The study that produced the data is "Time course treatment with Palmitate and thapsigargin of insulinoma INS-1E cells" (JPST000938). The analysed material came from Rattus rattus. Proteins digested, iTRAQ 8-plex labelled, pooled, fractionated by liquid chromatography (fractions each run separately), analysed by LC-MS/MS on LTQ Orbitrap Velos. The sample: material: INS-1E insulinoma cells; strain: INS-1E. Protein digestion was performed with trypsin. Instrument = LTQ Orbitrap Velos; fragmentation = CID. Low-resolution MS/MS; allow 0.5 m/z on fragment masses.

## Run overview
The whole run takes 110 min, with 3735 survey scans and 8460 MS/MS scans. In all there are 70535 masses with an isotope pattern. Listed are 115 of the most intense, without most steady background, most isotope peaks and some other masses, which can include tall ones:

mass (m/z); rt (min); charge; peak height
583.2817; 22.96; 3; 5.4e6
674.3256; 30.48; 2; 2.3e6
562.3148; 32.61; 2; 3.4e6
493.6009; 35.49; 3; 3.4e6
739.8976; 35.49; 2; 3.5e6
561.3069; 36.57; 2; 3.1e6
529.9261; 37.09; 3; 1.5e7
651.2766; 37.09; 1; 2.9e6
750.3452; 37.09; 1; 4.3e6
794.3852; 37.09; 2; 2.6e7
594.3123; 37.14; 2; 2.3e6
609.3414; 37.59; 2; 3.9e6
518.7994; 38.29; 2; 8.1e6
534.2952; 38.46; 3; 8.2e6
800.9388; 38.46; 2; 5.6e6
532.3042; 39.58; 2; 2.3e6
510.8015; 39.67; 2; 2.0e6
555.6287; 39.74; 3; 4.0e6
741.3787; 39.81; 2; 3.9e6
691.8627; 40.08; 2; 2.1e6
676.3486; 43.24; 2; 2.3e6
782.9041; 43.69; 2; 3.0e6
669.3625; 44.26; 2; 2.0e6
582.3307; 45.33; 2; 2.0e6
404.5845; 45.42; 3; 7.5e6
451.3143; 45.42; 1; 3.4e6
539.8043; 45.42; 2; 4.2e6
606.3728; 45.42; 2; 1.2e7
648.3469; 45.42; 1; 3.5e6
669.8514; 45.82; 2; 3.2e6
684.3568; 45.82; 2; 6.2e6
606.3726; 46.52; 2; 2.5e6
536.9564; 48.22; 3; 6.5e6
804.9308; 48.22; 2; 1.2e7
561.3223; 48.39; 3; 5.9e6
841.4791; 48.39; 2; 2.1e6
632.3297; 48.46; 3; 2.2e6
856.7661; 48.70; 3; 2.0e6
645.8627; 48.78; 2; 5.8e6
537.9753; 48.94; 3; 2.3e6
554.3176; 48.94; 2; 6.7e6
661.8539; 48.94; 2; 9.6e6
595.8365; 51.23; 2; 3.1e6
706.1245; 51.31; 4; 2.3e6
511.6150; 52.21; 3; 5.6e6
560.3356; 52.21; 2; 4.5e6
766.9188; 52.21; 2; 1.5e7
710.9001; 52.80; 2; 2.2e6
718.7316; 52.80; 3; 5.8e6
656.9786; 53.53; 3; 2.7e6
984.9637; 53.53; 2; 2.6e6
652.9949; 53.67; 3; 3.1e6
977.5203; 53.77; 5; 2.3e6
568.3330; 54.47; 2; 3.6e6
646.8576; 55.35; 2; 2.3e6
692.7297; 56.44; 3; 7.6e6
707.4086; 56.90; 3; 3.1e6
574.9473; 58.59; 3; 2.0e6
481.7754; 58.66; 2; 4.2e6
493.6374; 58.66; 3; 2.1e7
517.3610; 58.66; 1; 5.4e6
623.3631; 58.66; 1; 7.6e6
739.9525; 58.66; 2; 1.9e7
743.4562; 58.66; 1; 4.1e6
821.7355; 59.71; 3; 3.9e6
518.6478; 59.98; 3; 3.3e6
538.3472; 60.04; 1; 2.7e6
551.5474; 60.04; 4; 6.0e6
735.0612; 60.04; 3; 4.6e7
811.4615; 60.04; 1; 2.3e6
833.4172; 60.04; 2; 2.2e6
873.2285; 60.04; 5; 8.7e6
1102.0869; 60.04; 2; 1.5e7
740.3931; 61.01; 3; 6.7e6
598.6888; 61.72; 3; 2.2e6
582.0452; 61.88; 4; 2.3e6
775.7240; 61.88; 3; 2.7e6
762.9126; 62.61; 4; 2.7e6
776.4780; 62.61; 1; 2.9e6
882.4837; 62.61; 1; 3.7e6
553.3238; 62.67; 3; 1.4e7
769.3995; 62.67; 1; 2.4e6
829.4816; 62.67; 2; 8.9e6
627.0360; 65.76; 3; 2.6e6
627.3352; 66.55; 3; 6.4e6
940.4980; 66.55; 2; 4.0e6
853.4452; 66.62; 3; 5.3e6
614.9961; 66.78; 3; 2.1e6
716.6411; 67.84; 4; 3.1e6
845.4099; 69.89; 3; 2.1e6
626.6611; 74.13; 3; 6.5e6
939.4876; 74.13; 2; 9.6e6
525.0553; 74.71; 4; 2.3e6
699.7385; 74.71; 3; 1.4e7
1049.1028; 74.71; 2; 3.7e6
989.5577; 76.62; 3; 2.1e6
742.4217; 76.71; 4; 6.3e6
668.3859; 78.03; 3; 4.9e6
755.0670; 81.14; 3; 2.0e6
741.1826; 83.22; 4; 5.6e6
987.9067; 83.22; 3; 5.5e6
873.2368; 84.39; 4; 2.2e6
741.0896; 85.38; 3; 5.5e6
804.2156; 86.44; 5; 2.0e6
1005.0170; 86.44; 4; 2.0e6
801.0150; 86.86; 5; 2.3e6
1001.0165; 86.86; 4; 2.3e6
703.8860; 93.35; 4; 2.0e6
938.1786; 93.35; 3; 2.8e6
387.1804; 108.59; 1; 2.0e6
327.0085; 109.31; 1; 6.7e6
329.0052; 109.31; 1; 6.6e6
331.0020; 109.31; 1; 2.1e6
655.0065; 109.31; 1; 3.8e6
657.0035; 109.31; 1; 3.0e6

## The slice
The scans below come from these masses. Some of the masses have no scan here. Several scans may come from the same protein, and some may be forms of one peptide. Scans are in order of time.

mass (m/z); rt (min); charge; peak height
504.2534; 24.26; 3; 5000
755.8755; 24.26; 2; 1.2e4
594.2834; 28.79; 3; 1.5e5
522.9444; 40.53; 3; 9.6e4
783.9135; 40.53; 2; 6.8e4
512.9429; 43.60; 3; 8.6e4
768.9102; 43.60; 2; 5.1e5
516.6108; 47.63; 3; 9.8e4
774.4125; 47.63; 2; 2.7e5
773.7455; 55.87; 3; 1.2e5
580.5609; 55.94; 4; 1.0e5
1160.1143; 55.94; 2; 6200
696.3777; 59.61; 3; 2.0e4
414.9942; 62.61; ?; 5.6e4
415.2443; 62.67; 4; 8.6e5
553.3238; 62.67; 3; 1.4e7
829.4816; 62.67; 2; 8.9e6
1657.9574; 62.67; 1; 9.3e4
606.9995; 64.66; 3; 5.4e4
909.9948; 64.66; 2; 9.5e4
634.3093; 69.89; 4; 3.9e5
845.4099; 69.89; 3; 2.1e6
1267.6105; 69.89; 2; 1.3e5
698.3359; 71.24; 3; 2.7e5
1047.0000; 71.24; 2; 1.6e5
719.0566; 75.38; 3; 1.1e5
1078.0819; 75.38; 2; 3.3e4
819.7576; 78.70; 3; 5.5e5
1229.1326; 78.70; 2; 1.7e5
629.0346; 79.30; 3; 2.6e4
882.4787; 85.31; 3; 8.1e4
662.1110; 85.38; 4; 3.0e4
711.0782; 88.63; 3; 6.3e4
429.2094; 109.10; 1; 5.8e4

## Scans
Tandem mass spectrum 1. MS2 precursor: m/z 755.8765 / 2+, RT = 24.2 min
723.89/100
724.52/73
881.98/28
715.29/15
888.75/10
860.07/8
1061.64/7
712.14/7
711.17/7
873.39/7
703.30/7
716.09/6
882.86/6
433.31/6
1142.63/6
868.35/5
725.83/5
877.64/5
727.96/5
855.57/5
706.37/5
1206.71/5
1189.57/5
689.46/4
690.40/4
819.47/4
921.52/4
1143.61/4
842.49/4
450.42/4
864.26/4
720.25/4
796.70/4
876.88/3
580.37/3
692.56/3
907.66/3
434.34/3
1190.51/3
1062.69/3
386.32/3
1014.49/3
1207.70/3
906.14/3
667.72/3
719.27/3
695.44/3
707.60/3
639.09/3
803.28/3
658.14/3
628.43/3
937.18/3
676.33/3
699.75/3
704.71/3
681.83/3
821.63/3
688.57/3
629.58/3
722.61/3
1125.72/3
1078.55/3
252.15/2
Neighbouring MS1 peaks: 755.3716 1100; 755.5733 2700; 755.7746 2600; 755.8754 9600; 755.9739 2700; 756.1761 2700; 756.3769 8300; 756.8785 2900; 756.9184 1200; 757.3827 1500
Assignments: 450.42 is y(3) +QM[+15.9949]R, 1078.55 is y(8), 819.47 is b(4), 1061.64 is b(6) +LE, 1189.57 is b(7) +Q, 1062.69 is b(6) M+1, 1190.51 is b(7) M+1
Possible peptides:
* [+304.2054]-QQEELEQM[+15.9949]R (probable, 90%)
From: Centrosomal protein of 120 kDa (Cep120, D4A3J3, Rattus norvegicus)

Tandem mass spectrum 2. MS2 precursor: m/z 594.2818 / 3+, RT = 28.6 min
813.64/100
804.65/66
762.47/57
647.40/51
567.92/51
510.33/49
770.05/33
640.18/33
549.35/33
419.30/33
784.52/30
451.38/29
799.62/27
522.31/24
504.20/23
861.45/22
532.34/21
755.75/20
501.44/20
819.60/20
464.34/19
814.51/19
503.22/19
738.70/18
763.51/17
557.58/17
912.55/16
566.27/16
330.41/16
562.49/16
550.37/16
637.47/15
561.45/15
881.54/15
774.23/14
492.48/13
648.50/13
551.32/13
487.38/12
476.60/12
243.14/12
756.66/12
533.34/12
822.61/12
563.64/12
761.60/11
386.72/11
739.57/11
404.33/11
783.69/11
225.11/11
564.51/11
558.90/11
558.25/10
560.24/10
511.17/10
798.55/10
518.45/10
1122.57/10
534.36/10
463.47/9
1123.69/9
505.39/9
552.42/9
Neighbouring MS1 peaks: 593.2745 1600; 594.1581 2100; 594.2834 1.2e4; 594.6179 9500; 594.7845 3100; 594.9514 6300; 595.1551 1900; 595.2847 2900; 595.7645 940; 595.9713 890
Assignments: 243.14 is y(2) +SH, 503.22 is y(4) +PY, 330.41 is y(5) 2+ +R, 861.45 is y(7) +SD, 510.33 is y(9) 2+ +GT, 567.92 is y(10) 2+ +D, 419.30 is b(1) +[+304.2054]-N, 532.34 is b(2) +I, 647.40 is b(3) +D, 762.47 is b(4) +D, 819.60 is b(5) +G, 504.20 is b(7) 2+ +TS, 1122.57 is b(8) +D, 640.18 is b(9) 2+ +R, 770.05 is b(11) 2+ +PY, 813.64 is b(12) 2+ +S, 225.11 is y(2)-H2O, 804.65 is b(12)-H2O 2+, 648.50 is b(3) M+1, 763.51 is b(4) M+1
Possible peptides:
* [+304.2054]-NIDDGTSDRPYSH (secure, 99%)
From: Large ribosomal subunit protein eL27 (Rpl27, P61354, Rattus norvegicus)

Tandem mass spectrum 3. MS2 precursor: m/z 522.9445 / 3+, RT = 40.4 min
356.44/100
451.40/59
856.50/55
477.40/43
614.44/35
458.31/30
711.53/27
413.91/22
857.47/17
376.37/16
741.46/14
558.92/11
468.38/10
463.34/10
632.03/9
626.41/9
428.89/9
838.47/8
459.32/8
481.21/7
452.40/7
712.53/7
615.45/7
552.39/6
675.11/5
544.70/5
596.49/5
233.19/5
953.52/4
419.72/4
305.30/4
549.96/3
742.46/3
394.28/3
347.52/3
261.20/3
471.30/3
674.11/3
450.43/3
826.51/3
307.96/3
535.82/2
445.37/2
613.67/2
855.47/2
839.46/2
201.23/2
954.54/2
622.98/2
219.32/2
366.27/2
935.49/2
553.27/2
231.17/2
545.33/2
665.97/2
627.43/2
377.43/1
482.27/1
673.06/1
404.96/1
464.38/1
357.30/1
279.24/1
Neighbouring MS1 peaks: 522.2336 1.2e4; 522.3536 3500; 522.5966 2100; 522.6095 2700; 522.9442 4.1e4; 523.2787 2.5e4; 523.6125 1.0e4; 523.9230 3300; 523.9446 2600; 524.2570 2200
Assignments: 451.40 is y(1) +K[+304.2054], 614.44 is y(2) +Y, 711.53 is y(3) +P, 356.44 is y(3) 2+, 826.51 is y(4) +D, 413.91 is y(4) 2+, 471.30 is y(5) 2+ +D, 376.37 is b(1) +[+304.2054]-A, 463.34 is b(2) +S, 626.41 is b(3) +Y, 741.46 is b(4) +D, 856.50 is b(5) +D, 428.89 is b(5) 2+, 953.52 is b(6) +P, 477.40 is b(6) 2+, 558.92 is b(7) 2+ +Y, 445.37 is b(2)-H2O, 838.47 is b(5)-H2O, 935.49 is b(6)-H2O, 468.38 is b(6)-H2O 2+, 377.43 is b(1) M+1, 452.40 is y(1) M+1, 464.38 is b(2) M+1, 615.45 is y(2) M+1, 627.43 is b(3) M+1, 712.53 is y(3) M+1, 742.46 is b(4) M+1, 839.46 is b(5)-H2O M+1, 857.47 is b(5) M+1, 954.54 is b(6) M+1
Possible peptides:
* [+304.2054]-ASYDDPYK[+304.2054] (secure, 99%)
From: RNA-binding protein 14 (Rbm14, M0R9Q1, Rattus norvegicus)

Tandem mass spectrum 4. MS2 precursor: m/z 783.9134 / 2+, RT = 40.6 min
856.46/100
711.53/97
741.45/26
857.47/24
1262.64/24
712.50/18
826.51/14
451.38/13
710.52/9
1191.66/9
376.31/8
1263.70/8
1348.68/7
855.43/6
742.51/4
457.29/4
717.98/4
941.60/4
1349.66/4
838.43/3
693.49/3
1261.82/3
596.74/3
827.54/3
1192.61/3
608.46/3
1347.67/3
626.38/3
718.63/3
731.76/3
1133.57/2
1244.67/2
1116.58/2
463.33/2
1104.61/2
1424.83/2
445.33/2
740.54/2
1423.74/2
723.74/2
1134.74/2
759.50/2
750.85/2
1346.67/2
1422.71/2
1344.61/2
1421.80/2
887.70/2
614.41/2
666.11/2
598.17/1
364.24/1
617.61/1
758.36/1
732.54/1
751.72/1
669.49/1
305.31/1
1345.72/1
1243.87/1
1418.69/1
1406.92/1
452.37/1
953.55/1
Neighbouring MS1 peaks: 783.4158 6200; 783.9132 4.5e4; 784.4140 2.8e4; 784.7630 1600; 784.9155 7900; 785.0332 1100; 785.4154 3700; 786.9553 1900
The same neutral mass as scan 3, at another charge and at about the same time. The peaks in common include scan 3's b(3), b(4), b(5), b(6), y(1), y(2), y(3) and y(4).
Assignments: 451.38 is y(1) +K[+304.2054], 614.41 is y(2) +Y, 711.53 is y(3) +P, 826.51 is y(4) +D, 941.60 is y(5) +D, 1104.61 is y(6) +Y, 1191.66 is y(7) +S, 376.31 is b(1) +[+304.2054]-A, 463.33 is b(2) +S, 626.38 is b(3) +Y, 741.45 is b(4) +D, 856.46 is b(5) +D, 953.55 is b(6) +P, 1116.58 is b(7) +Y, 693.49 is y(3)-H2O, 445.33 is b(2)-H2O, 608.46 is b(3)-H2O, 838.43 is b(5)-H2O, 452.37 is y(1) M+1, 712.50 is y(3) M+1, 742.51 is b(4) M+1, 827.54 is y(4) M+1, 857.47 is b(5) M+1, 1192.61 is y(7) M+1
Possible peptides:
* [+304.2054]-ASYDDPYK[+304.2054] (secure, 99%)
From: RNA-binding protein 14 (Rbm14, M0R9Q1, Rattus norvegicus)

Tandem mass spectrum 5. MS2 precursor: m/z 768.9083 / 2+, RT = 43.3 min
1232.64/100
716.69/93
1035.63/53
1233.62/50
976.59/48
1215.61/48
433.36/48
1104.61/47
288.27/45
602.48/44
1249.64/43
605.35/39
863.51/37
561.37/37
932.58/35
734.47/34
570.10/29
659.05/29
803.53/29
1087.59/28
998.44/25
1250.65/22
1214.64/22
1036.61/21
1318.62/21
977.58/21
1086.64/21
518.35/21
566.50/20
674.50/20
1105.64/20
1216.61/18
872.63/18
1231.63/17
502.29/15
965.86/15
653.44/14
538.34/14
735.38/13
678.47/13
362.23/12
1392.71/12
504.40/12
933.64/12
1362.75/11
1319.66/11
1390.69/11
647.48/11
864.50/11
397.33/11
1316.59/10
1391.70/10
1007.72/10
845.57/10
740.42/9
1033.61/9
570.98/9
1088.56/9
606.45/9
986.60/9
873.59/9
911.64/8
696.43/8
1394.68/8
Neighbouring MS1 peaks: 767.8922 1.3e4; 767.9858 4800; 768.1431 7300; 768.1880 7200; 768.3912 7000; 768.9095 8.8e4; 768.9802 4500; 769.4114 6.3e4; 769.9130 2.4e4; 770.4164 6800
Assignments: 288.27 is y(2) +IR, 504.40 is y(4) +SE, 605.35 is y(5) +T, 734.47 is y(6) +E, 863.51 is y(7) +E, 976.59 is y(8) +L, 1104.61 is y(9) +Q, 433.36 is b(1) +[+304.2054]-Q, 561.37 is b(2) +Q, 674.50 is b(3) +L, 803.53 is b(4) +E, 932.58 is b(5) +E, 1033.61 is b(6) +T, 1249.64 is b(8) +SE, 1362.75 is b(9) +I, 1086.64 is y(9)-H2O, 1087.59 is y(9)-NH3, 1231.63 is b(8)-H2O, 1232.64 is b(8)-NH3, 606.45 is y(5) M+1, 735.38 is y(6) M+1, 864.50 is y(7) M+1, 933.64 is b(5) M+1, 977.58 is y(8) M+1, 1088.56 is y(9)-NH3 M+1, 1105.64 is y(9) M+1, 1233.62 is b(8)-NH3 M+1, 1250.65 is b(8) M+1
Possible peptides:
* [+304.2054]-QQLEETSEIR (secure, 99%)
From: Microtubule-actin cross-linking factor 1 (Macf1, D3ZHV2, Rattus norvegicus)

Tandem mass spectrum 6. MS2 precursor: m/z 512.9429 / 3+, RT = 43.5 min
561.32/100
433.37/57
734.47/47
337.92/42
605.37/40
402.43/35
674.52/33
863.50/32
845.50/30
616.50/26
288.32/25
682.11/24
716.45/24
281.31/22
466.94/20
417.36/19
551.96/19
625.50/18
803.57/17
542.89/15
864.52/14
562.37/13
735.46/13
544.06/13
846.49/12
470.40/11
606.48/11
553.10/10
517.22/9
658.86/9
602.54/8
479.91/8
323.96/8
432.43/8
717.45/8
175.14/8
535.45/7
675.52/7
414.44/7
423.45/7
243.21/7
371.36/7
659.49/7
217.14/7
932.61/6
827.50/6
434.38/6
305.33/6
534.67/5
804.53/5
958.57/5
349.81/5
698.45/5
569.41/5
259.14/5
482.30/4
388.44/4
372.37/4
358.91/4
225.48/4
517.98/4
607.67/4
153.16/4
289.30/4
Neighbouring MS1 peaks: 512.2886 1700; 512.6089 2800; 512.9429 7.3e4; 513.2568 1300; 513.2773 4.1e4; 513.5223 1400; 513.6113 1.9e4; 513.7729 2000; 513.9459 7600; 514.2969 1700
The same neutral mass as scan 5, at another charge and at about the same time. Shared peaks include that scan's b(1), b(3), b(4), b(5), y(2), y(5), y(6) and y(7).
Assignments: 175.14 is y(1) +R, 288.32 is y(2) +I, 417.36 is y(3) +E, 605.37 is y(5) +TS, 734.47 is y(6) +E, 863.50 is y(7) +E, 432.43 is y(7) 2+, 433.37 is b(1) +[+304.2054]-Q, 281.31 is b(2) 2+ +Q, 674.52 is b(3) +L, 337.92 is b(3) 2+, 803.57 is b(4) +E, 402.43 is b(4) 2+, 932.61 is b(5) +E, 466.94 is b(5) 2+, 517.22 is b(6) 2+ +T, 625.50 is b(8) 2+ +SE, 682.11 is b(9) 2+ +I, 716.45 is y(6)-H2O, 958.57 is y(8)-H2O, 479.91 is y(8)-H2O 2+, 551.96 is b(7)-H2O 2+, 616.50 is b(8)-H2O 2+, 434.38 is b(1) M+1, 606.48 is y(5) M+1, 675.52 is b(3) M+1, 735.46 is y(6) M+1, 804.53 is b(4) M+1, 864.52 is y(7) M+1
Possible peptides:
* [+304.2054]-QQLEETSEIR (secure, 99%)
From: Microtubule-actin cross-linking factor 1 (Macf1, D3ZHV2, Rattus norvegicus)

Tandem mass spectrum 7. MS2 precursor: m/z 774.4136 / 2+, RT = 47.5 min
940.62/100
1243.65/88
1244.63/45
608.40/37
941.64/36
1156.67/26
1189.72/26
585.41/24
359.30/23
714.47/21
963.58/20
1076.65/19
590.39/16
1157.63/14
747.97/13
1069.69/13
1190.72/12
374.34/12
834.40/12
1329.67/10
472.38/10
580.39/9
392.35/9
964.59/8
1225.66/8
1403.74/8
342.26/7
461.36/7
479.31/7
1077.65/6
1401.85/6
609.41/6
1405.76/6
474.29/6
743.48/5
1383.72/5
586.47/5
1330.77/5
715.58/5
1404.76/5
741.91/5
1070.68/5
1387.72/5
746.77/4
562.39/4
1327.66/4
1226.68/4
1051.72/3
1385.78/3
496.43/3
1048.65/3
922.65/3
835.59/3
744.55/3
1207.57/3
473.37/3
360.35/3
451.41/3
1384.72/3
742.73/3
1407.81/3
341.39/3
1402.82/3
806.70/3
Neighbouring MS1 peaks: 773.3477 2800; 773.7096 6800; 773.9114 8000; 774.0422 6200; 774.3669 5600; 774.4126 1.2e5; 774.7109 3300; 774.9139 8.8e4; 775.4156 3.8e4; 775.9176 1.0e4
Assignments: 359.30 is y(3) +PSR, 472.38 is y(4) +I, 585.41 is y(5) +I, 714.47 is y(6) +E, 940.62 is y(8) +PE, 1069.69 is y(9) +E, 1156.67 is y(10) +S, 392.35 is b(1) +[+304.2054]-S, 479.31 is b(2) +S, 608.40 is b(3) +E, 834.40 is b(5) +PE, 963.58 is b(6) +E, 1076.65 is b(7) +I, 1189.72 is b(8) +I, 342.26 is y(3)-NH3, 922.65 is y(8)-H2O, 1051.72 is y(9)-H2O, 461.36 is b(2)-H2O, 590.39 is b(3)-H2O, 451.41 is a(2), 580.39 is a(3), 1048.65 is a(7), 360.35 is y(3) M+1, 473.37 is y(4) M+1, 586.47 is y(5) M+1, 609.41 is b(3) M+1, 715.58 is y(6) M+1, 835.59 is b(5) M+1, 941.64 is y(8) M+1, 964.59 is b(6) M+1, 1070.68 is y(9) M+1, 1077.65 is b(7) M+1, 1157.63 is y(10) M+1, 1190.72 is b(8) M+1
Possible peptides:
* [+304.2054]-SSEPEEIIPSR (secure, 99%)
From: Tyrosine--tRNA ligase, cytoplasmic (Yars1, Q4KM49, Rattus norvegicus)

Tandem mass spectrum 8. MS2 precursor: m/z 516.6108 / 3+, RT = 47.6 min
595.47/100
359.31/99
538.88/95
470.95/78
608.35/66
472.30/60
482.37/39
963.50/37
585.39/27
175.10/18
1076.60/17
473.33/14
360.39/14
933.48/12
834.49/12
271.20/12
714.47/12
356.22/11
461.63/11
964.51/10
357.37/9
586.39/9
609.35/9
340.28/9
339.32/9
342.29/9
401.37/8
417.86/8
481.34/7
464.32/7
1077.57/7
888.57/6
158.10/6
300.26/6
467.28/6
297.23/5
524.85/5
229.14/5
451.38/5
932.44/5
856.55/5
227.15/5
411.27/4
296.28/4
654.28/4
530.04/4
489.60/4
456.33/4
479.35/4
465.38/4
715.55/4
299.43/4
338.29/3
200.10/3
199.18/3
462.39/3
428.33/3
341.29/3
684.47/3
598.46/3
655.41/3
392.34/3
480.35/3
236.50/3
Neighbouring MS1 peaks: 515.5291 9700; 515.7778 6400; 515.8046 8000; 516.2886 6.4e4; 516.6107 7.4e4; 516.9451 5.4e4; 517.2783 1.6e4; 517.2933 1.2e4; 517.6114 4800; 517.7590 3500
Same neutral mass as scan 7, at another charge and at about the same time. Recurring here: that scan's b(3), b(5), b(6), b(7), y(3), y(4), y(5) and y(6).
Assignments: 175.10 is y(1) +R, 359.31 is y(3) +PS, 472.30 is y(4) +I, 585.39 is y(5) +I, 714.47 is y(6) +E, 470.95 is y(8) 2+ +PE, 392.34 is b(1) +[+304.2054]-S, 479.35 is b(2) +S, 608.35 is b(3) +E, 834.49 is b(5) +PE, 417.86 is b(5) 2+, 963.50 is b(6) +E, 482.37 is b(6) 2+, 1076.60 is b(7) +I, 538.88 is b(7) 2+, 595.47 is b(8) 2+ +I, 158.10 is y(1)-NH3, 342.29 is y(3)-NH3, 451.38 is a(2), 360.39 is y(3) M+1, 473.33 is y(4) M+1, 586.39 is y(5) M+1, 609.35 is b(3) M+1, 715.55 is y(6) M+1, 964.51 is b(6) M+1, 1077.57 is b(7) M+1
Possible peptides:
* [+304.2054]-SSEPEEIIPSR (secure, 99%)
From: Tyrosine--tRNA ligase, cytoplasmic (Yars1, Q4KM49, Rattus norvegicus)

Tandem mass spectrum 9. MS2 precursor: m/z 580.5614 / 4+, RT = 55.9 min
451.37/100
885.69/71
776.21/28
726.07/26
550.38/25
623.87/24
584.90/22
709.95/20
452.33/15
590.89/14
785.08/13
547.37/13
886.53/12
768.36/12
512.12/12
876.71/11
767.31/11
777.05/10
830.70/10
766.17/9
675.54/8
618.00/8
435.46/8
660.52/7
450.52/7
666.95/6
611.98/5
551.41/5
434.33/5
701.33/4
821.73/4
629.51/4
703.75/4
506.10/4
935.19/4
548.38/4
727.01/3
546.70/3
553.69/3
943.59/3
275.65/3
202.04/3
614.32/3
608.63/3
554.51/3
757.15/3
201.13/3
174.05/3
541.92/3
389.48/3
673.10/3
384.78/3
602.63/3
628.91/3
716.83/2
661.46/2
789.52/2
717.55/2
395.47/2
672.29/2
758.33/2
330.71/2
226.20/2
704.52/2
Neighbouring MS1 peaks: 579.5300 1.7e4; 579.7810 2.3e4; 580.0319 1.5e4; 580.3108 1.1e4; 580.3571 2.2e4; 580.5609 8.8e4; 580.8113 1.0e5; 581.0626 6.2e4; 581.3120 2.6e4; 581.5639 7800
Assignments: 451.37 is y(1) +K[+304.2054], 550.38 is y(2) +V, 768.36 is y(3) +W[+31.9898], 766.17 is y(10) 2+, 830.70 is y(11) 2+ +E, 943.59 is y(13) 2+ +LI, 547.37 is b(2) +[+304.2054]-EL, 660.52 is b(3) +I, 789.52 is b(4) +E, 618.00 is b(8) 2+, 675.54 is b(9) 2+ +D, 726.07 is b(10) 2+ +T, 776.21 is b(11) 2+ +T, 885.69 is b(12) 2+ +W[+31.9898], 876.71 is b(5) or b(12)-H2O 2+, 452.33 is y(1) M+1, 548.38 is b(2) M+1, 551.41 is y(2) M+1, 661.46 is b(3) M+1
Possible peptides:
* [+304.2054]-ELIESSRDDTTW[+31.9898]VK[+304.2054] (probable, 90%)
From: Microtubule-actin cross-linking factor 1 (Macf1, D3ZHV2, Rattus norvegicus)

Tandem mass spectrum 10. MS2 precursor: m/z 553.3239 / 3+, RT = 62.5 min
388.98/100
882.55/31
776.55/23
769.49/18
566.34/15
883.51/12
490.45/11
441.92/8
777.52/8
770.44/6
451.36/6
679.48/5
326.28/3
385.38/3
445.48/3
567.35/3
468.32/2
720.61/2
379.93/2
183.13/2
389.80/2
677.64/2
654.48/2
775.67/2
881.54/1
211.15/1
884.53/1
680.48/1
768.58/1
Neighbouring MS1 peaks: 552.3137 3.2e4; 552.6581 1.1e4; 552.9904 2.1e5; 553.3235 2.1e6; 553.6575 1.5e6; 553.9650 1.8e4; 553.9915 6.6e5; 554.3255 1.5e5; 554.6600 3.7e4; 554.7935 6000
Assignments: 451.36 is y(1) +K[+304.2054], 566.34 is y(2) +D, 679.48 is y(3) +L, 776.55 is y(4) +P, 388.98 is y(4) 2+, 445.48 is y(5) 2+ +I, 468.32 is b(1) +[+304.2054]-Y, 769.49 is b(4) +SVD, 385.38 is b(4) 2+, 882.55 is b(5) +I, 441.92 is b(5) 2+, 490.45 is b(6) 2+ +P, 379.93 is y(4)-H2O 2+, 567.35 is y(2) M+1, 680.48 is y(3) M+1, 770.44 is b(4) M+1, 777.52 is y(4) M+1, 883.51 is b(5) M+1
Possible peptides:
* [+304.2054]-YSVDIPLDK[+304.2054] (secure, 99%)
From: Large ribosomal subunit protein eL27 (Rpl27, P61354, Rattus norvegicus)

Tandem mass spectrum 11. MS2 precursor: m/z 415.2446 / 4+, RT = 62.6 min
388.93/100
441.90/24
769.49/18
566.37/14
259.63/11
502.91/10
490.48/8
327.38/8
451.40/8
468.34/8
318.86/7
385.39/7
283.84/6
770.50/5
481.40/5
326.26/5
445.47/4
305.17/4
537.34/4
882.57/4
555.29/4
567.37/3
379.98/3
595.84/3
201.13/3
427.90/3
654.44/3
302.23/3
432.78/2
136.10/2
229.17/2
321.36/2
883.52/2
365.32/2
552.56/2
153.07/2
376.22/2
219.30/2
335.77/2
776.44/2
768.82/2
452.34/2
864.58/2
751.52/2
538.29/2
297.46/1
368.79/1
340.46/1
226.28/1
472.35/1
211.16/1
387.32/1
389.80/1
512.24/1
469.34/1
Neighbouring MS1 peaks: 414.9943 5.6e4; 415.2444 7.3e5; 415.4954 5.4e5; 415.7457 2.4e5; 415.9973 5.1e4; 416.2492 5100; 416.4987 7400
The same neutral mass as scan 10, in a different charge state and at about the same time. Recurring here: scan 10's b(4) 2+, b(5), b(5) 2+, b(6) 2+, y(1), y(2), y(4) 2+ and y(5) 2+.
Assignments: 451.40 is y(1) +K[+304.2054], 566.37 is y(2) +D, 283.84 is y(2) 2+, 388.93 is y(4) 2+ +PL, 445.47 is y(5) 2+ +I, 502.91 is y(6) 2+ +D, 468.34 is b(1) +[+304.2054]-Y, 555.29 is b(2) +S, 654.44 is b(3) +V, 769.49 is b(4) +D, 385.39 is b(4) 2+, 882.57 is b(5) +I, 441.90 is b(5) 2+, 490.48 is b(6) 2+ +P, 379.98 is y(4)-H2O 2+, 537.34 is b(2)-H2O, 432.78 is b(5)-H2O 2+, 481.40 is b(6)-H2O 2+, 136.10 is Y immonium, 452.34 is y(1) M+1, 469.34 is b(1) M+1, 538.29 is b(2)-H2O M+1, 567.37 is y(2) M+1, 770.50 is b(4) M+1, 883.52 is b(5) M+1
Possible peptides:
* [+304.2054]-YSVDIPLDK[+304.2054] (secure, 99%)
From: Large ribosomal subunit protein eL27 (Rpl27, P61354, Rattus norvegicus)

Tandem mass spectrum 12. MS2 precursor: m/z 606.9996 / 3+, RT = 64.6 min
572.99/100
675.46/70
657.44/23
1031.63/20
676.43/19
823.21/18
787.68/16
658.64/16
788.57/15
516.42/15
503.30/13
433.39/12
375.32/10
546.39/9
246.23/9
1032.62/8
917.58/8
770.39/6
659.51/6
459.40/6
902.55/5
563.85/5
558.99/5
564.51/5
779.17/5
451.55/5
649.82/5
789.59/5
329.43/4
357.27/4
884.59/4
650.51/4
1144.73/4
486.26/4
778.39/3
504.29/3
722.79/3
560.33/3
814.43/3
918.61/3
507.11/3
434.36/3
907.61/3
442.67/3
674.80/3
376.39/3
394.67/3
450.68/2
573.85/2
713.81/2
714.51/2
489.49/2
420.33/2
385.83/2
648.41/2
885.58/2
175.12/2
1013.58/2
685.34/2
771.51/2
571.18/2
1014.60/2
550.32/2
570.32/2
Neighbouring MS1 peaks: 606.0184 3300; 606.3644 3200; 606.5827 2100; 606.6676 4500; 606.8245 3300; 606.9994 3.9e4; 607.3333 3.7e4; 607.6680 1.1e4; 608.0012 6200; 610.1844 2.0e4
Assignments: 175.12 is y(1) +R, 246.23 is y(2) +A, 375.32 is y(3) +E, 503.30 is y(4) +Q, 902.55 is y(8), 433.39 is b(1) +[+304.2054]-Q, 546.39 is b(2) +L, 917.58 is b(5) +ELE, 787.68 is b(11) 2+, 823.21 is b(12) 2+ +A, 357.27 is y(3)-H2O, 486.26 is y(4)-NH3, 516.42 is y(9) 2+ or b(6) 2+, 572.99 is y(10) 2+ or b(7) 2+, 657.44 is b(3)-H2O or y(6)-H2O, 675.46 is y(6) or b(3), 1031.63 is y(9) or b(6), 376.39 is y(3) M+1, 434.36 is b(1) M+1, 504.29 is y(4) M+1, 918.61 is b(5) M+1
Possible peptides:
* [+304.2054]-QLELENLATQEAR (secure, 99%)
From: Tyrosine-protein phosphatase non-receptor type 1 (Ptpn1, P20417, Rattus norvegicus)

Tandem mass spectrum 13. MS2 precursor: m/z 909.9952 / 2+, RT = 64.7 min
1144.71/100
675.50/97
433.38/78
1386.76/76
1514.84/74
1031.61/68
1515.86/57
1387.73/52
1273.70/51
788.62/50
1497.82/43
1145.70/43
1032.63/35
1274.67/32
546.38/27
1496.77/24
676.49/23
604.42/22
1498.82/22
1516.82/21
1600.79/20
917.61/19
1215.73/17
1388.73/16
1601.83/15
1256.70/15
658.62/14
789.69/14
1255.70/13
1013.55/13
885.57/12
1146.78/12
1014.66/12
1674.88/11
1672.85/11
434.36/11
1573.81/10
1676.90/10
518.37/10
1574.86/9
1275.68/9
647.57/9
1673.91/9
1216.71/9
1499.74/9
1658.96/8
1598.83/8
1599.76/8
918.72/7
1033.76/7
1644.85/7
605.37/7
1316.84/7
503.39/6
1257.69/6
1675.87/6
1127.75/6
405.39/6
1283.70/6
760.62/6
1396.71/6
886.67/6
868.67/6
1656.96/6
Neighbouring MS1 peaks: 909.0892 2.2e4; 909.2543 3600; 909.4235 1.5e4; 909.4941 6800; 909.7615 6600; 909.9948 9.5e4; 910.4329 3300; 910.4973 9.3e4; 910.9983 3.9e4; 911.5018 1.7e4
Same neutral mass as scan 12, in a different charge state and at about the same time. The peaks in common include that scan's b(1), b(2), b(5) and y(4).
Assignments: 503.39 is y(4), 604.42 is y(5) +T, 1031.61 is y(9), 1144.71 is y(10) +L, 1273.70 is y(11) +E, 1386.76 is y(12) +L, 433.38 is b(1) +[+304.2054]-Q, 546.38 is b(2) +L, 788.62 is b(4) +EL, 917.61 is b(5) +E, 1215.73 is b(8) +NLA, 1316.84 is b(9) +T, 1573.81 is b(11) +QE, 1644.85 is b(12) +A, 885.57 is y(8)-NH3, 1255.70 is y(11)-H2O, 1256.70 is y(11)-NH3, 405.39 is a(1), 518.37 is a(2), 647.57 is a(3), 760.62 is a(4), 675.50 is b(3) or y(6), 1013.55 is y(9)-H2O or b(6)-H2O, 434.36 is b(1) M+1, 605.37 is y(5) M+1, 789.69 is b(4) M+1, 886.67 is y(8)-NH3 M+1, 918.72 is b(5) M+1, 1032.63 is y(9) M+1, 1145.70 is y(10) M+1, 1216.71 is b(8) M+1, 1257.69 is y(11)-NH3 M+1, 1274.67 is y(11) M+1, 1387.73 is y(12) M+1, 1574.86 is b(11) M+1
Possible peptides:
* [+304.2054]-QLELENLATQEAR (secure, 99%)
From: Tyrosine-protein phosphatase non-receptor type 1 (Ptpn1, P20417, Rattus norvegicus)

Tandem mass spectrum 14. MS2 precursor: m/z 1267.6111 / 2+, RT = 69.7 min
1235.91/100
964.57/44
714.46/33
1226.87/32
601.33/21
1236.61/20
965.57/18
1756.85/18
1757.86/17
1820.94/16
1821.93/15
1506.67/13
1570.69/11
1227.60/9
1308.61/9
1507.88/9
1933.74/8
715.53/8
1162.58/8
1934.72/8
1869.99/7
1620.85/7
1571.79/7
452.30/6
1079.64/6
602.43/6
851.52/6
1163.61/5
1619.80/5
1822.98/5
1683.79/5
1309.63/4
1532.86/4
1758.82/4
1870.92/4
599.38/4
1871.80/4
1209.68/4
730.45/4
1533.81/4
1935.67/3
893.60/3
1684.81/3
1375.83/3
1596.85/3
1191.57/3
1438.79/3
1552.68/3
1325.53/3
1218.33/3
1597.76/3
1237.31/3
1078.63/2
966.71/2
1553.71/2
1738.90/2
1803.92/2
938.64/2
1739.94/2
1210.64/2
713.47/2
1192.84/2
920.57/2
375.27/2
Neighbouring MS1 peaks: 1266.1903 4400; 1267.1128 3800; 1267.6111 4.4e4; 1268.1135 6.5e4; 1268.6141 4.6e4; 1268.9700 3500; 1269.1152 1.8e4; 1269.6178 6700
Assignments: 375.27 is y(3) +ISR, 601.33 is y(5) +PE, 730.45 is y(6) +E, 893.60 is y(7) +Y, 964.57 is y(8) +A, 1079.64 is y(9) +D, 1226.87 is y(10) +M[+15.9949], 1325.53 is y(11) +V, 1438.79 is y(12) +L, 1596.85 is y(14) +GT, 1683.79 is y(15) +S, 1820.94 is y(16) +H, 452.30 is b(1) +[+304.2054]-F, 599.38 is b(2) +F, 714.46 is b(3) +D, 851.52 is b(4) +H, 938.64 is b(5) +S, 1209.68 is b(8) +GTL, 1570.69 is b(11) +VM[+15.9949]D, 1933.74 is b(14) +AYE, 713.47 is y(6)-NH3, 1803.92 is y(16)-NH3, 920.57 is b(5)-H2O, 1078.63 is b(7)-H2O, 1191.57 is b(8)-H2O, 1552.68 is b(11)-H2O, 1308.61 is b(9) or y(11)-NH3, 602.43 is y(5) M+1, 715.53 is b(3) M+1, 965.57 is y(8) M+1, 1210.64 is b(8) M+1, 1553.71 is b(11)-H2O M+1, 1571.79 is b(11) M+1, 1597.76 is y(14) M+1, 1684.81 is y(15) M+1, 1821.93 is y(16) M+1, 1934.72 is b(14) M+1
Possible peptides:
* [+304.2054]-FFDHSGTLVM[+15.9949]DAYEPEISR (secure, 99%)
From: Signal peptidase complex subunit 2 (Spcs2, D3ZD11, Rattus norvegicus)

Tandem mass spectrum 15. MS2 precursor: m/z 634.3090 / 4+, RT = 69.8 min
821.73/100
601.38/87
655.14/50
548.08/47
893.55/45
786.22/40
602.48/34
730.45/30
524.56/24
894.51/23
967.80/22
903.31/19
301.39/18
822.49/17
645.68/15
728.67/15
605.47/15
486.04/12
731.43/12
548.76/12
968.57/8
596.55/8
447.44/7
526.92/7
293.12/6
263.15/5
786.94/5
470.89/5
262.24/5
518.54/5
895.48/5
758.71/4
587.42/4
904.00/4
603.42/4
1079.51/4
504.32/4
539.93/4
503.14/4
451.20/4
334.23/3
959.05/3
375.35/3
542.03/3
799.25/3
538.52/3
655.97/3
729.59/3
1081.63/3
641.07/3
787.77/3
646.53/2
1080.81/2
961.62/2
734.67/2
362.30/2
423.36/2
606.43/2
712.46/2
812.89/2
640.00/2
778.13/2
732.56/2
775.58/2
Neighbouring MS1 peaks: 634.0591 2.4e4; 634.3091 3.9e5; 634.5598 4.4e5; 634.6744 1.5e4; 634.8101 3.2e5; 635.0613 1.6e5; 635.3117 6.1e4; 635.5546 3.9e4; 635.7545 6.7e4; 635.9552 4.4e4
Same neutral mass as scan 14, in a different charge state and at about the same time. Shared peaks include scan 14's y(3), y(5), y(6), y(7) and y(9).
Assignments: 262.24 is y(2) +SR, 375.35 is y(3) +I, 504.32 is y(4) +E, 601.38 is y(5) +P, 301.39 is y(5) 2+, 730.45 is y(6) +E, 893.55 is y(7) +Y, 1079.51 is y(9) +DA, 548.76 is b(7) 2+, 655.14 is b(9) 2+ +LV, 728.67 is b(10) 2+ +M[+15.9949], 786.22 is b(11) 2+ +D, 821.73 is b(12) 2+ +A, 903.31 is b(13) 2+ +Y, 967.80 is b(14) 2+ +E, 1080.81 is b(16) 2+ +PE, 712.46 is y(6)-H2O, 605.47 is b(8) 2+ or y(10)-NH3 2+, 602.48 is y(5) M+1, 731.43 is y(6) M+1, 894.51 is y(7) M+1
Possible peptides:
* [+304.2054]-FFDHSGTLVM[+15.9949]DAYEPEISR (secure, 99%)
From: Signal peptidase complex subunit 2 (Spcs2, D3ZD11, Rattus norvegicus)

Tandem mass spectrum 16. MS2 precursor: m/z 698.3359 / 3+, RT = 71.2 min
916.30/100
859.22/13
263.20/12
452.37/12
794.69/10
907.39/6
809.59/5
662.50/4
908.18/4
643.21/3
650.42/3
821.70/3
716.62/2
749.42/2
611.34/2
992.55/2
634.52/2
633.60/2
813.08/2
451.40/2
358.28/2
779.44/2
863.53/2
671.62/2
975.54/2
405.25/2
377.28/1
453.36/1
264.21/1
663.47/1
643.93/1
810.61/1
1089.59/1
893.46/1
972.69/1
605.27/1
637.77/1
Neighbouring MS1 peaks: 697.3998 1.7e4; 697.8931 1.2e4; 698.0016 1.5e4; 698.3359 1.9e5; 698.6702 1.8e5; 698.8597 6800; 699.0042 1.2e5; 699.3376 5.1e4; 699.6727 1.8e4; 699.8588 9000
Assignments: 263.20 is y(2) +PF, 377.28 is y(3) +N, 749.42 is y(6) +SRE, 863.53 is y(7) +N, 992.55 is y(8) +E, 643.21 is y(10) 2+ +YE, 821.70 is y(13) 2+ +PLM[+15.9949], 452.37 is b(1) +[+304.2054]-F, 809.59 is b(4) +PLM[+15.9949], 794.69 is b(10) 2+, 859.22 is b(11) 2+ +E, 916.30 is b(12) 2+ +N, 634.52 is a(3), 453.36 is b(1) M+1, 810.61 is b(4) M+1
Possible peptides:
* [+304.2054]-FPLM[+15.9949]YEENSRENPF (favoured, 80%)
* [+304.2054]-FP[+15.9949]LMYEENSRENPF (outside chance, 20%)
Same sequence; the site is what is uncertain.
From: Secretogranin-2 (Scg2, P10362, Rattus norvegicus)

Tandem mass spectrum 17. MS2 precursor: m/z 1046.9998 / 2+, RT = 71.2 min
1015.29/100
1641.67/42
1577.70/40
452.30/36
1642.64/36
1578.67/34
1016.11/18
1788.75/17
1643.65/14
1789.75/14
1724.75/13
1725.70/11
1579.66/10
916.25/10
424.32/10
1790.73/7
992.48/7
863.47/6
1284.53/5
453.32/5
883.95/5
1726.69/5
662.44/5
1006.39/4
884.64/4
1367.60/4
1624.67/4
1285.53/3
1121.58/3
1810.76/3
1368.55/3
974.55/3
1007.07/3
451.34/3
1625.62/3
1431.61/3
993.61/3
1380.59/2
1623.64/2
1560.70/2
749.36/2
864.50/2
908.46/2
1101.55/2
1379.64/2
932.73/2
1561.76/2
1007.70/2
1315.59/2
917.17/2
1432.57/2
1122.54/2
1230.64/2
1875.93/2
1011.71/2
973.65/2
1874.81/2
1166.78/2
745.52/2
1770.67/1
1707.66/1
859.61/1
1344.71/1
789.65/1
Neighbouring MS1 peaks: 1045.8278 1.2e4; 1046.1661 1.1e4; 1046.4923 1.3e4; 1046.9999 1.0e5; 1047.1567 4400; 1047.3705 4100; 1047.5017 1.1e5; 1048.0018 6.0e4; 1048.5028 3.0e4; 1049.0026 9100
Assignments: 749.36 is y(6), 863.47 is y(7) +N, 992.48 is y(8) +E, 1121.58 is y(9) +E, 1284.53 is y(10) +Y, 1641.67 is y(13) +PLM[+15.9949], 452.30 is b(1) +[+304.2054]-F, 1101.55 is b(6), 1230.64 is b(7) +E, 1344.71 is b(8) +N, 916.25 is b(12) 2+, 974.55 is y(8)-H2O, 1623.64 is y(13)-H2O, 1624.67 is y(13)-NH3, 424.32 is a(1), 453.32 is b(1) M+1, 864.50 is y(7) M+1, 993.61 is y(8) M+1, 1122.54 is y(9) M+1, 1285.53 is y(10) M+1, 1625.62 is y(13)-NH3 M+1, 1642.64 is y(13) M+1
Possible peptides:
* [+304.2054]-FPLM[+15.9949]YEENSRENPF (probable, 95%)
From: Secretogranin-2 (Scg2, P10362, Rattus norvegicus)

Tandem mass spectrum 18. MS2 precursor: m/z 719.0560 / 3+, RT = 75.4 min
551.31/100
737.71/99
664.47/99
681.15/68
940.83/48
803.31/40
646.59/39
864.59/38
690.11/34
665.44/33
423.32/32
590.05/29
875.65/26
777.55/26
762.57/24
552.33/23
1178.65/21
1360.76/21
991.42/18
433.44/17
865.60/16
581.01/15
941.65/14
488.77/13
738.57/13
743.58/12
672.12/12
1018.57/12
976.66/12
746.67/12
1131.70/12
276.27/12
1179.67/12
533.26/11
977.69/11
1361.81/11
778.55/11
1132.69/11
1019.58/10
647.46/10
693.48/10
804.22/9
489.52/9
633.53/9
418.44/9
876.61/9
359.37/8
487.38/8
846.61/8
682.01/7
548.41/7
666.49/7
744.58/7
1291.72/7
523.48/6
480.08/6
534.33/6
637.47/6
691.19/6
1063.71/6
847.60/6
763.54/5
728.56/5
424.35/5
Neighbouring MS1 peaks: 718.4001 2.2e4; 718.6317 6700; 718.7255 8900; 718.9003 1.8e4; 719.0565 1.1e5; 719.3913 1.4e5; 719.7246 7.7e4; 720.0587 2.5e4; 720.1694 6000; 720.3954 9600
Assignments: 276.27 is y(2) +TR, 423.32 is y(3) +M[+15.9949], 551.31 is y(4) +Q, 664.47 is y(5) +L, 777.55 is y(6) +I, 864.59 is y(7) +S, 489.52 is y(8) 2+ +L, 433.44 is b(1) +[+304.2054]-Q, 633.53 is b(3) +SL, 762.57 is b(4) +E, 875.65 is b(5) +L, 976.66 is b(6) +T, 1063.71 is b(7) +S, 1178.65 is b(8) +D, 590.05 is b(8) 2+, 1291.72 is b(9) +L, 646.59 is b(9) 2+, 690.11 is b(10) 2+ +S, 746.67 is b(11) 2+ +I, 803.31 is b(12) 2+ +L, 940.83 is b(14) 2+ +QM[+15.9949], 991.42 is b(15) 2+ +T, 533.26 is y(4)-H2O, 846.61 is y(7)-H2O, 581.01 is b(8)-H2O 2+, 637.47 is b(9)-H2O 2+, 681.15 is b(10)-H2O 2+, 737.71 is b(11)-H2O 2+, 424.35 is y(3) M+1, 552.33 is y(4) M+1, 665.44 is y(5) M+1, 763.54 is b(4) M+1, 778.55 is y(6) M+1, 865.60 is y(7) M+1, 876.61 is b(5) M+1
Possible peptides:
* [+304.2054]-QSLELTSDLSILQM[+15.9949]TR (secure, 99%)
From: Sarcolemmal membrane-associated protein (Slmap, P0C219, Rattus norvegicus)

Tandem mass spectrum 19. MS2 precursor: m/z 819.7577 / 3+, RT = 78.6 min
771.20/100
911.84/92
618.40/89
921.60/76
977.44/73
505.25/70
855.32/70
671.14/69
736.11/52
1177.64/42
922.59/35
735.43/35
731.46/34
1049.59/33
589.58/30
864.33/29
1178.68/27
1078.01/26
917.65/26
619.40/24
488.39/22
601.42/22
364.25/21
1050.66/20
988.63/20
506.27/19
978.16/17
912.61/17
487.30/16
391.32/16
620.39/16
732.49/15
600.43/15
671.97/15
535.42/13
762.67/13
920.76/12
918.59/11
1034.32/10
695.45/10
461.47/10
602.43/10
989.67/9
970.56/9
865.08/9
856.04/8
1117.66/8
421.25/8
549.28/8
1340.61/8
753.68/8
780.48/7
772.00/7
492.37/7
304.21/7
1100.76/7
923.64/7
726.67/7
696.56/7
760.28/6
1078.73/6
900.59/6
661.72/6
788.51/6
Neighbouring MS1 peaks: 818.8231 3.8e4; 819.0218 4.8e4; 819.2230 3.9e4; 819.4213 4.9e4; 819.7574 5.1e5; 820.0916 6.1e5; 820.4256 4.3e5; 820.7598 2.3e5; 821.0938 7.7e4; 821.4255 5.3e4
Assignments: 304.21 is y(2) +ER, 391.32 is y(3) +S, 505.25 is y(4) +N, 618.40 is y(5) +L, 731.46 is y(6) +L, 917.65 is y(8) +VS, 988.63 is y(9) +A, 1117.66 is y(10) +E, 535.42 is b(2) +[+304.2054]-TE, 695.45 is b(3) +C[+57.0215], 921.60 is b(5) +LI, 461.47 is b(5) 2+, 1049.59 is b(6) +Q, 1177.64 is b(7) +Q, 589.58 is b(7) 2+, 1340.61 is b(8) +Y, 671.14 is b(8) 2+, 735.43 is b(9) 2+ +E, 771.20 is b(10) 2+ +A, 864.33 is b(12) 2+ +VS, 920.76 is b(13) 2+ +L, 977.44 is b(14) 2+ +L, 1034.32 is b(15) 2+ +N, 1078.01 is b(16) 2+ +S, 487.30 is y(4)-H2O, 600.43 is y(5)-H2O, 601.42 is y(5)-NH3, 900.59 is y(8)-NH3, 970.56 is y(9)-H2O, 726.67 is b(9)-H2O 2+, 780.48 is a(4), 506.27 is y(4) M+1, 602.43 is y(5)-NH3 M+1, 619.40 is y(5) M+1, 732.49 is y(6) M+1, 918.59 is y(8) M+1, 922.59 is b(5) M+1, 989.67 is y(9) M+1, 1050.66 is b(6) M+1, 1178.68 is b(7) M+1
Possible peptides:
* [+304.2054]-TEC[+57.0215]LIQQYEAVSLLNSER (secure, 99%)
From: Microtubule-actin cross-linking factor 1 (Macf1, D3ZHV2, Rattus norvegicus)

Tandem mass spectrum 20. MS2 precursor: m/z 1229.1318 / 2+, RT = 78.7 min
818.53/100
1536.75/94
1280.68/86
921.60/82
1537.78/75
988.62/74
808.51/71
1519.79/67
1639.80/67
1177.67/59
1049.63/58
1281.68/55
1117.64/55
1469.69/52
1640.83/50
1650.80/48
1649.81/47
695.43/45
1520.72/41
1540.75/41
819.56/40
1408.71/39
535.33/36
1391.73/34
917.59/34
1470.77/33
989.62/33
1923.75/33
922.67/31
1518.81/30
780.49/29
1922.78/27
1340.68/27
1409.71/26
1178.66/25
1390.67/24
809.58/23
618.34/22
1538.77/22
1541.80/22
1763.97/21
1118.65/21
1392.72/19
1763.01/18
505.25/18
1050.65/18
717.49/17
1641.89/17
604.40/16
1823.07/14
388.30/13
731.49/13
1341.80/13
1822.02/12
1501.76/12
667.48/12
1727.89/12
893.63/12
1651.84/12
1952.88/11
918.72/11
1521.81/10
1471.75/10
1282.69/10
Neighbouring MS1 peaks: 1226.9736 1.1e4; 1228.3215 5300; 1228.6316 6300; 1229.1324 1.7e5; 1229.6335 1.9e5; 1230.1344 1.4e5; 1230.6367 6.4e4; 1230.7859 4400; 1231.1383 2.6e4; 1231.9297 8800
Same neutral mass as scan 19, in a different charge state and at about the same time. Shared peaks include scan 19's b(7), b(8), y(4), y(5), y(6), y(8), y(9) and y(10).
Assignments: 505.25 is y(4), 618.34 is y(5) +L, 731.49 is y(6) +L, 818.53 is y(7) +S, 917.59 is y(8) +V, 988.62 is y(9) +A, 1117.64 is y(10) +E, 1280.68 is y(11) +Y, 1408.71 is y(12) +Q, 1536.75 is y(13) +Q, 1649.81 is y(14) +I, 1763.01 is y(15) +L, 535.33 is b(2) +[+304.2054]-TE, 695.43 is b(3) +C[+57.0215], 808.51 is b(4) +L, 921.60 is b(5) +I, 1049.63 is b(6) +Q, 1177.67 is b(7) +Q, 1340.68 is b(8) +Y, 1469.69 is b(9) +E, 1540.75 is b(10) +A, 1639.80 is b(11) +V, 1390.67 is y(12)-H2O, 1518.81 is y(13)-H2O, 1822.02 is b(13)-H2O, 667.48 is a(3), 780.49 is a(4), 893.63 is a(5), 809.58 is b(4) M+1, 819.56 is y(7) M+1, 918.72 is y(8) M+1, 922.67 is b(5) M+1, 989.62 is y(9) M+1, 1050.65 is b(6) M+1, 1118.65 is y(10) M+1, 1178.66 is b(7) M+1, 1281.68 is y(11) M+1, 1341.80 is b(8) M+1, 1409.71 is y(12) M+1, 1470.77 is b(9) M+1, 1537.78 is y(13) M+1, 1541.80 is b(10) M+1, 1640.83 is b(11) M+1, 1650.80 is y(14) M+1, 1763.97 is y(15) M+1, 1823.07 is b(13)-H2O M+1
Possible peptides:
* [+304.2054]-TEC[+57.0215]LIQQYEAVSLLNSER (secure, 99%)
From: Microtubule-actin cross-linking factor 1 (Macf1, D3ZHV2, Rattus norvegicus)

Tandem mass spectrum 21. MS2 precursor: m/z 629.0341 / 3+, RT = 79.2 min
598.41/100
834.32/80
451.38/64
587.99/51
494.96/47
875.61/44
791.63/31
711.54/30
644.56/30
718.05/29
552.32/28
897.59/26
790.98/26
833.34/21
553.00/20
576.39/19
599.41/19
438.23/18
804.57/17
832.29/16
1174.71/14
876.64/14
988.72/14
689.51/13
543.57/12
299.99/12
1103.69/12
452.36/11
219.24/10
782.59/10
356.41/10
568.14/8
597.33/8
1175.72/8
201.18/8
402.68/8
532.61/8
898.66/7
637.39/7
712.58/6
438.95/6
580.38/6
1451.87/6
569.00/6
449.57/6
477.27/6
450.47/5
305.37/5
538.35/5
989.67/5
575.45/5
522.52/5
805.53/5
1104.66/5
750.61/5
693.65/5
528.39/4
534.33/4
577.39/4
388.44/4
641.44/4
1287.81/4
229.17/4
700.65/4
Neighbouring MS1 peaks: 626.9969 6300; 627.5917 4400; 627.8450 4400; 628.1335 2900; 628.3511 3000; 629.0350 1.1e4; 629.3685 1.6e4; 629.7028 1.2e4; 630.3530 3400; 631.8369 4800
Assignments: 451.38 is y(1) +K[+304.2054], 598.41 is y(2) +M[+15.9949], 299.99 is y(2) 2+, 711.54 is y(3) +L, 356.41 is y(3) 2+, 782.59 is y(4) +A, 897.59 is y(5) +D, 477.27 is b(2) +[+304.2054]-TA, 576.39 is b(3) +V, 689.51 is b(4) +L, 804.57 is b(5) +D, 875.61 is b(6) +A, 438.23 is b(6) 2+, 988.72 is b(7) +I, 494.96 is b(7) 2+, 1103.69 is b(8) +D, 552.32 is b(8) 2+, 1174.71 is b(9) +A, 587.99 is b(9) 2+, 1287.81 is b(10) +L, 644.56 is b(10) 2+, 718.05 is b(11) 2+ +M[+15.9949], 580.38 is y(2)-H2O, 543.57 is b(8)-H2O 2+, 452.36 is y(1) M+1, 577.39 is b(3) M+1, 599.41 is y(2) M+1, 712.58 is y(3) M+1, 805.53 is b(5) M+1, 876.64 is b(6) M+1, 898.66 is y(5) M+1, 989.67 is b(7) M+1, 1104.66 is b(8) M+1, 1175.72 is b(9) M+1
Possible peptides:
* [+304.2054]-TAVLDAIDALM[+15.9949]K[+304.2054] (secure, 99%)
From: Ran GTPase-activating protein 1 (Rangap1, A0A0G2K5R3, Rattus norvegicus)

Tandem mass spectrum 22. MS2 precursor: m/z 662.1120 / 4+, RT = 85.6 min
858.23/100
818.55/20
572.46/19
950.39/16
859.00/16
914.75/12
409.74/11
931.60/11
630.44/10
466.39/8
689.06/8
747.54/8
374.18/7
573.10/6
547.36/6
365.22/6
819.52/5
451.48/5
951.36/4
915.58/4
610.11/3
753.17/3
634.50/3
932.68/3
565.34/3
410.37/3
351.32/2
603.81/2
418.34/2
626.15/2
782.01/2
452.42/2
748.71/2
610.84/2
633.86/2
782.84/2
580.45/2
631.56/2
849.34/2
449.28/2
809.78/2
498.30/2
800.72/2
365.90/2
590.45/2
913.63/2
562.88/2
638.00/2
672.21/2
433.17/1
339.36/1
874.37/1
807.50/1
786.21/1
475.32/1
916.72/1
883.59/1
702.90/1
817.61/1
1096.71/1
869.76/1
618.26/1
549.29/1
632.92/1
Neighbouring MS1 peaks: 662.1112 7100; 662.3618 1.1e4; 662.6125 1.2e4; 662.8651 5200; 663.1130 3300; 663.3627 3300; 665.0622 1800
Assignments: 603.81 is y(10) 2+, 689.06 is y(12) 2+ +GL, 753.17 is y(13) 2+ +Q, 858.23 is y(15) 2+ +PL, 572.46 is y(15) 3+, 914.75 is y(16) 2+ +L, 950.39 is y(17) 2+ +A, 418.34 is b(1) +[+304.2054]-L, 547.36 is b(2) +E, 747.54 is b(4) +TV, 818.55 is b(5) +A, 409.74 is b(5) 2+, 931.60 is b(6) +L, 466.39 is b(6) 2+, 630.44 is b(3)-H2O, 631.56 is b(3)-H2O M+1, 748.71 is b(4) M+1, 819.52 is b(5) M+1, 932.68 is b(6) M+1
Possible peptides:
* [+304.2054]-LETVALPLQGLEDLAADRM[+15.9949]NR (probable, 95%)
From: Microtubule-actin cross-linking factor 1 (Macf1, D3ZHV2, Rattus norvegicus)

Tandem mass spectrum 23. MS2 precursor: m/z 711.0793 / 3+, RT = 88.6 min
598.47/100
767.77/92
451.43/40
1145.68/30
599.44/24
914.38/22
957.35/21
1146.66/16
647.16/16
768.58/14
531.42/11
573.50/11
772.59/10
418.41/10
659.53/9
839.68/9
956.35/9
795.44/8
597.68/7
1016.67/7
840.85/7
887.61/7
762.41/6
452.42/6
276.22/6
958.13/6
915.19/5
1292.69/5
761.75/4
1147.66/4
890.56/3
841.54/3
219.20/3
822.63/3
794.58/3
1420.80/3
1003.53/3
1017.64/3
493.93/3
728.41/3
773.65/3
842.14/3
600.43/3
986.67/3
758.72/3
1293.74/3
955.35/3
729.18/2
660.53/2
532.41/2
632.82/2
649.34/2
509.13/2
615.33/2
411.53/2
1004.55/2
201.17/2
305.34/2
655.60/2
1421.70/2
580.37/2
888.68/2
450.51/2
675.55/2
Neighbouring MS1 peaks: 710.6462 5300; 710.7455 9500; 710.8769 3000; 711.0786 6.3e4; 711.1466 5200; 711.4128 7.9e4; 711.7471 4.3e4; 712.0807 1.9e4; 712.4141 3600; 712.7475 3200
Assignments: 451.43 is y(1) +K[+304.2054], 598.47 is y(2) +F, 839.68 is y(4) +QL, 986.67 is y(5) +F, 493.93 is y(5) 2+, 418.41 is b(1) +[+304.2054]-L, 531.42 is b(2) +L, 659.53 is b(3) +Q, 772.59 is b(4) +L, 887.61 is b(5) +D, 1016.67 is b(6) +E, 1145.68 is b(7) +E, 573.50 is b(7) 2+, 1292.69 is b(8) +F, 647.16 is b(8) 2+, 1420.80 is b(9) +Q, 767.77 is b(10) 2+ +L, 580.37 is y(2)-H2O, 822.63 is y(4)-NH3, 452.42 is y(1) M+1, 532.41 is b(2) M+1, 599.44 is y(2) M+1, 660.53 is b(3) M+1, 773.65 is b(4) M+1, 888.68 is b(5) M+1, 1017.64 is b(6) M+1, 1146.66 is b(7) M+1, 1293.74 is b(8) M+1, 1421.70 is b(9) M+1
Possible peptides:
* [+304.2054]-LLQLDEEFQLFK[+304.2054] (secure, 99%)
From: Putative tRNA (cytidine(32)/guanosine(34)-2'-O)-methyltransferase (Ftsj1, D3ZZA1, Rattus norvegicus)

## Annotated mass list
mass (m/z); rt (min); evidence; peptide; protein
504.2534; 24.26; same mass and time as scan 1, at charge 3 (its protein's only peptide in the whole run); [+304.2054]-QQEELEQM[+15.9949]R; Cep120 (rests on one peptide)
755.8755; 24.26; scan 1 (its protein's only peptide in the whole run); [+304.2054]-QQEELEQM[+15.9949]R; Cep120 (rests on one peptide)
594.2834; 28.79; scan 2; [+304.2054]-NIDDGTSDRPYSH; Rpl27
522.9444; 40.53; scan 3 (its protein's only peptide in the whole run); [+304.2054]-ASYDDPYK[+304.2054]; Rbm14 (rests on one peptide)
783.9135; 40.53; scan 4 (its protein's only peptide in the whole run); [+304.2054]-ASYDDPYK[+304.2054]; Rbm14 (rests on one peptide)
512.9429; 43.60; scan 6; [+304.2054]-QQLEETSEIR; Macf1
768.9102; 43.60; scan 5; [+304.2054]-QQLEETSEIR; Macf1
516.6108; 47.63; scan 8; [+304.2054]-SSEPEEIIPSR; Yars1
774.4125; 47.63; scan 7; [+304.2054]-SSEPEEIIPSR; Yars1
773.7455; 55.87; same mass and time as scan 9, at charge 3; [+304.2054]-ELIESSRDDTTW[+31.9898]VK[+304.2054]; Macf1
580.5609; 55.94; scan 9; [+304.2054]-ELIESSRDDTTW[+31.9898]VK[+304.2054]; Macf1
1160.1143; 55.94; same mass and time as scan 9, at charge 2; [+304.2054]-ELIESSRDDTTW[+31.9898]VK[+304.2054]; Macf1
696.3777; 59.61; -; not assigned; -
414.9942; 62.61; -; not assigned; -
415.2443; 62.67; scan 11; [+304.2054]-YSVDIPLDK[+304.2054]; Rpl27
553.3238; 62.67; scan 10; [+304.2054]-YSVDIPLDK[+304.2054]; Rpl27
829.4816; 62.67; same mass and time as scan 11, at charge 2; [+304.2054]-YSVDIPLDK[+304.2054]; Rpl27
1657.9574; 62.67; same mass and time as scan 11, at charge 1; [+304.2054]-YSVDIPLDK[+304.2054]; Rpl27
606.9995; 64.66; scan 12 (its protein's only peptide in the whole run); [+304.2054]-QLELENLATQEAR; Ptpn1 (rests on one peptide)
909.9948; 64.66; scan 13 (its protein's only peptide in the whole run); [+304.2054]-QLELENLATQEAR; Ptpn1 (rests on one peptide)
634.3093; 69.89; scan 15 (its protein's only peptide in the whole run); [+304.2054]-FFDHSGTLVM[+15.9949]DAYEPEISR; Spcs2 (rests on one peptide)
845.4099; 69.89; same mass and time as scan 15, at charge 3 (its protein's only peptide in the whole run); [+304.2054]-FFDHSGTLVM[+15.9949]DAYEPEISR; Spcs2 (rests on one peptide)
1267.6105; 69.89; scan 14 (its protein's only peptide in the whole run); [+304.2054]-FFDHSGTLVM[+15.9949]DAYEPEISR; Spcs2 (rests on one peptide)
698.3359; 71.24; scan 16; [+304.2054]-FPLM[+15.9949]YEENSRENPF (site uncertain); Scg2
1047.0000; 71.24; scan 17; [+304.2054]-FPLM[+15.9949]YEENSRENPF; Scg2
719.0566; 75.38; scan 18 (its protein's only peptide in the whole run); [+304.2054]-QSLELTSDLSILQM[+15.9949]TR; Slmap (rests on one peptide)
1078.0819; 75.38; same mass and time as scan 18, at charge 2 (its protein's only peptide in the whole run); [+304.2054]-QSLELTSDLSILQM[+15.9949]TR; Slmap (rests on one peptide)
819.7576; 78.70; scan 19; [+304.2054]-TEC[+57.0215]LIQQYEAVSLLNSER; Macf1
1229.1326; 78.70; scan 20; [+304.2054]-TEC[+57.0215]LIQQYEAVSLLNSER; Macf1
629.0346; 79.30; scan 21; [+304.2054]-TAVLDAIDALM[+15.9949]K[+304.2054]; Rangap1
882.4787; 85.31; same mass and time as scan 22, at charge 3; [+304.2054]-LETVALPLQGLEDLAADRM[+15.9949]NR; Macf1
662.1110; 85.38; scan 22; [+304.2054]-LETVALPLQGLEDLAADRM[+15.9949]NR; Macf1
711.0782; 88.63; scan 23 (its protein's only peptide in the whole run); [+304.2054]-LLQLDEEFQLFK[+304.2054]; Ftsj1 (rests on one peptide)
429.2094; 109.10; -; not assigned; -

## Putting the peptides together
- Scans 2, 10 and 11: 2 peptides of Large ribosomal subunit protein eL27 (Rpl27, P61354, Rattus norvegicus). These scans cover residues 28-40 and 85-93 of its 136 residues.
- Scans 5, 6, 9, 19, 20 and 22: 4 peptides of Microtubule-actin cross-linking factor 1 (Macf1, D3ZHV2, Rattus norvegicus). These scans cover residues 2659-2668, 2705-2725, 3796-3813 and 4769-4782 of its 5430 residues.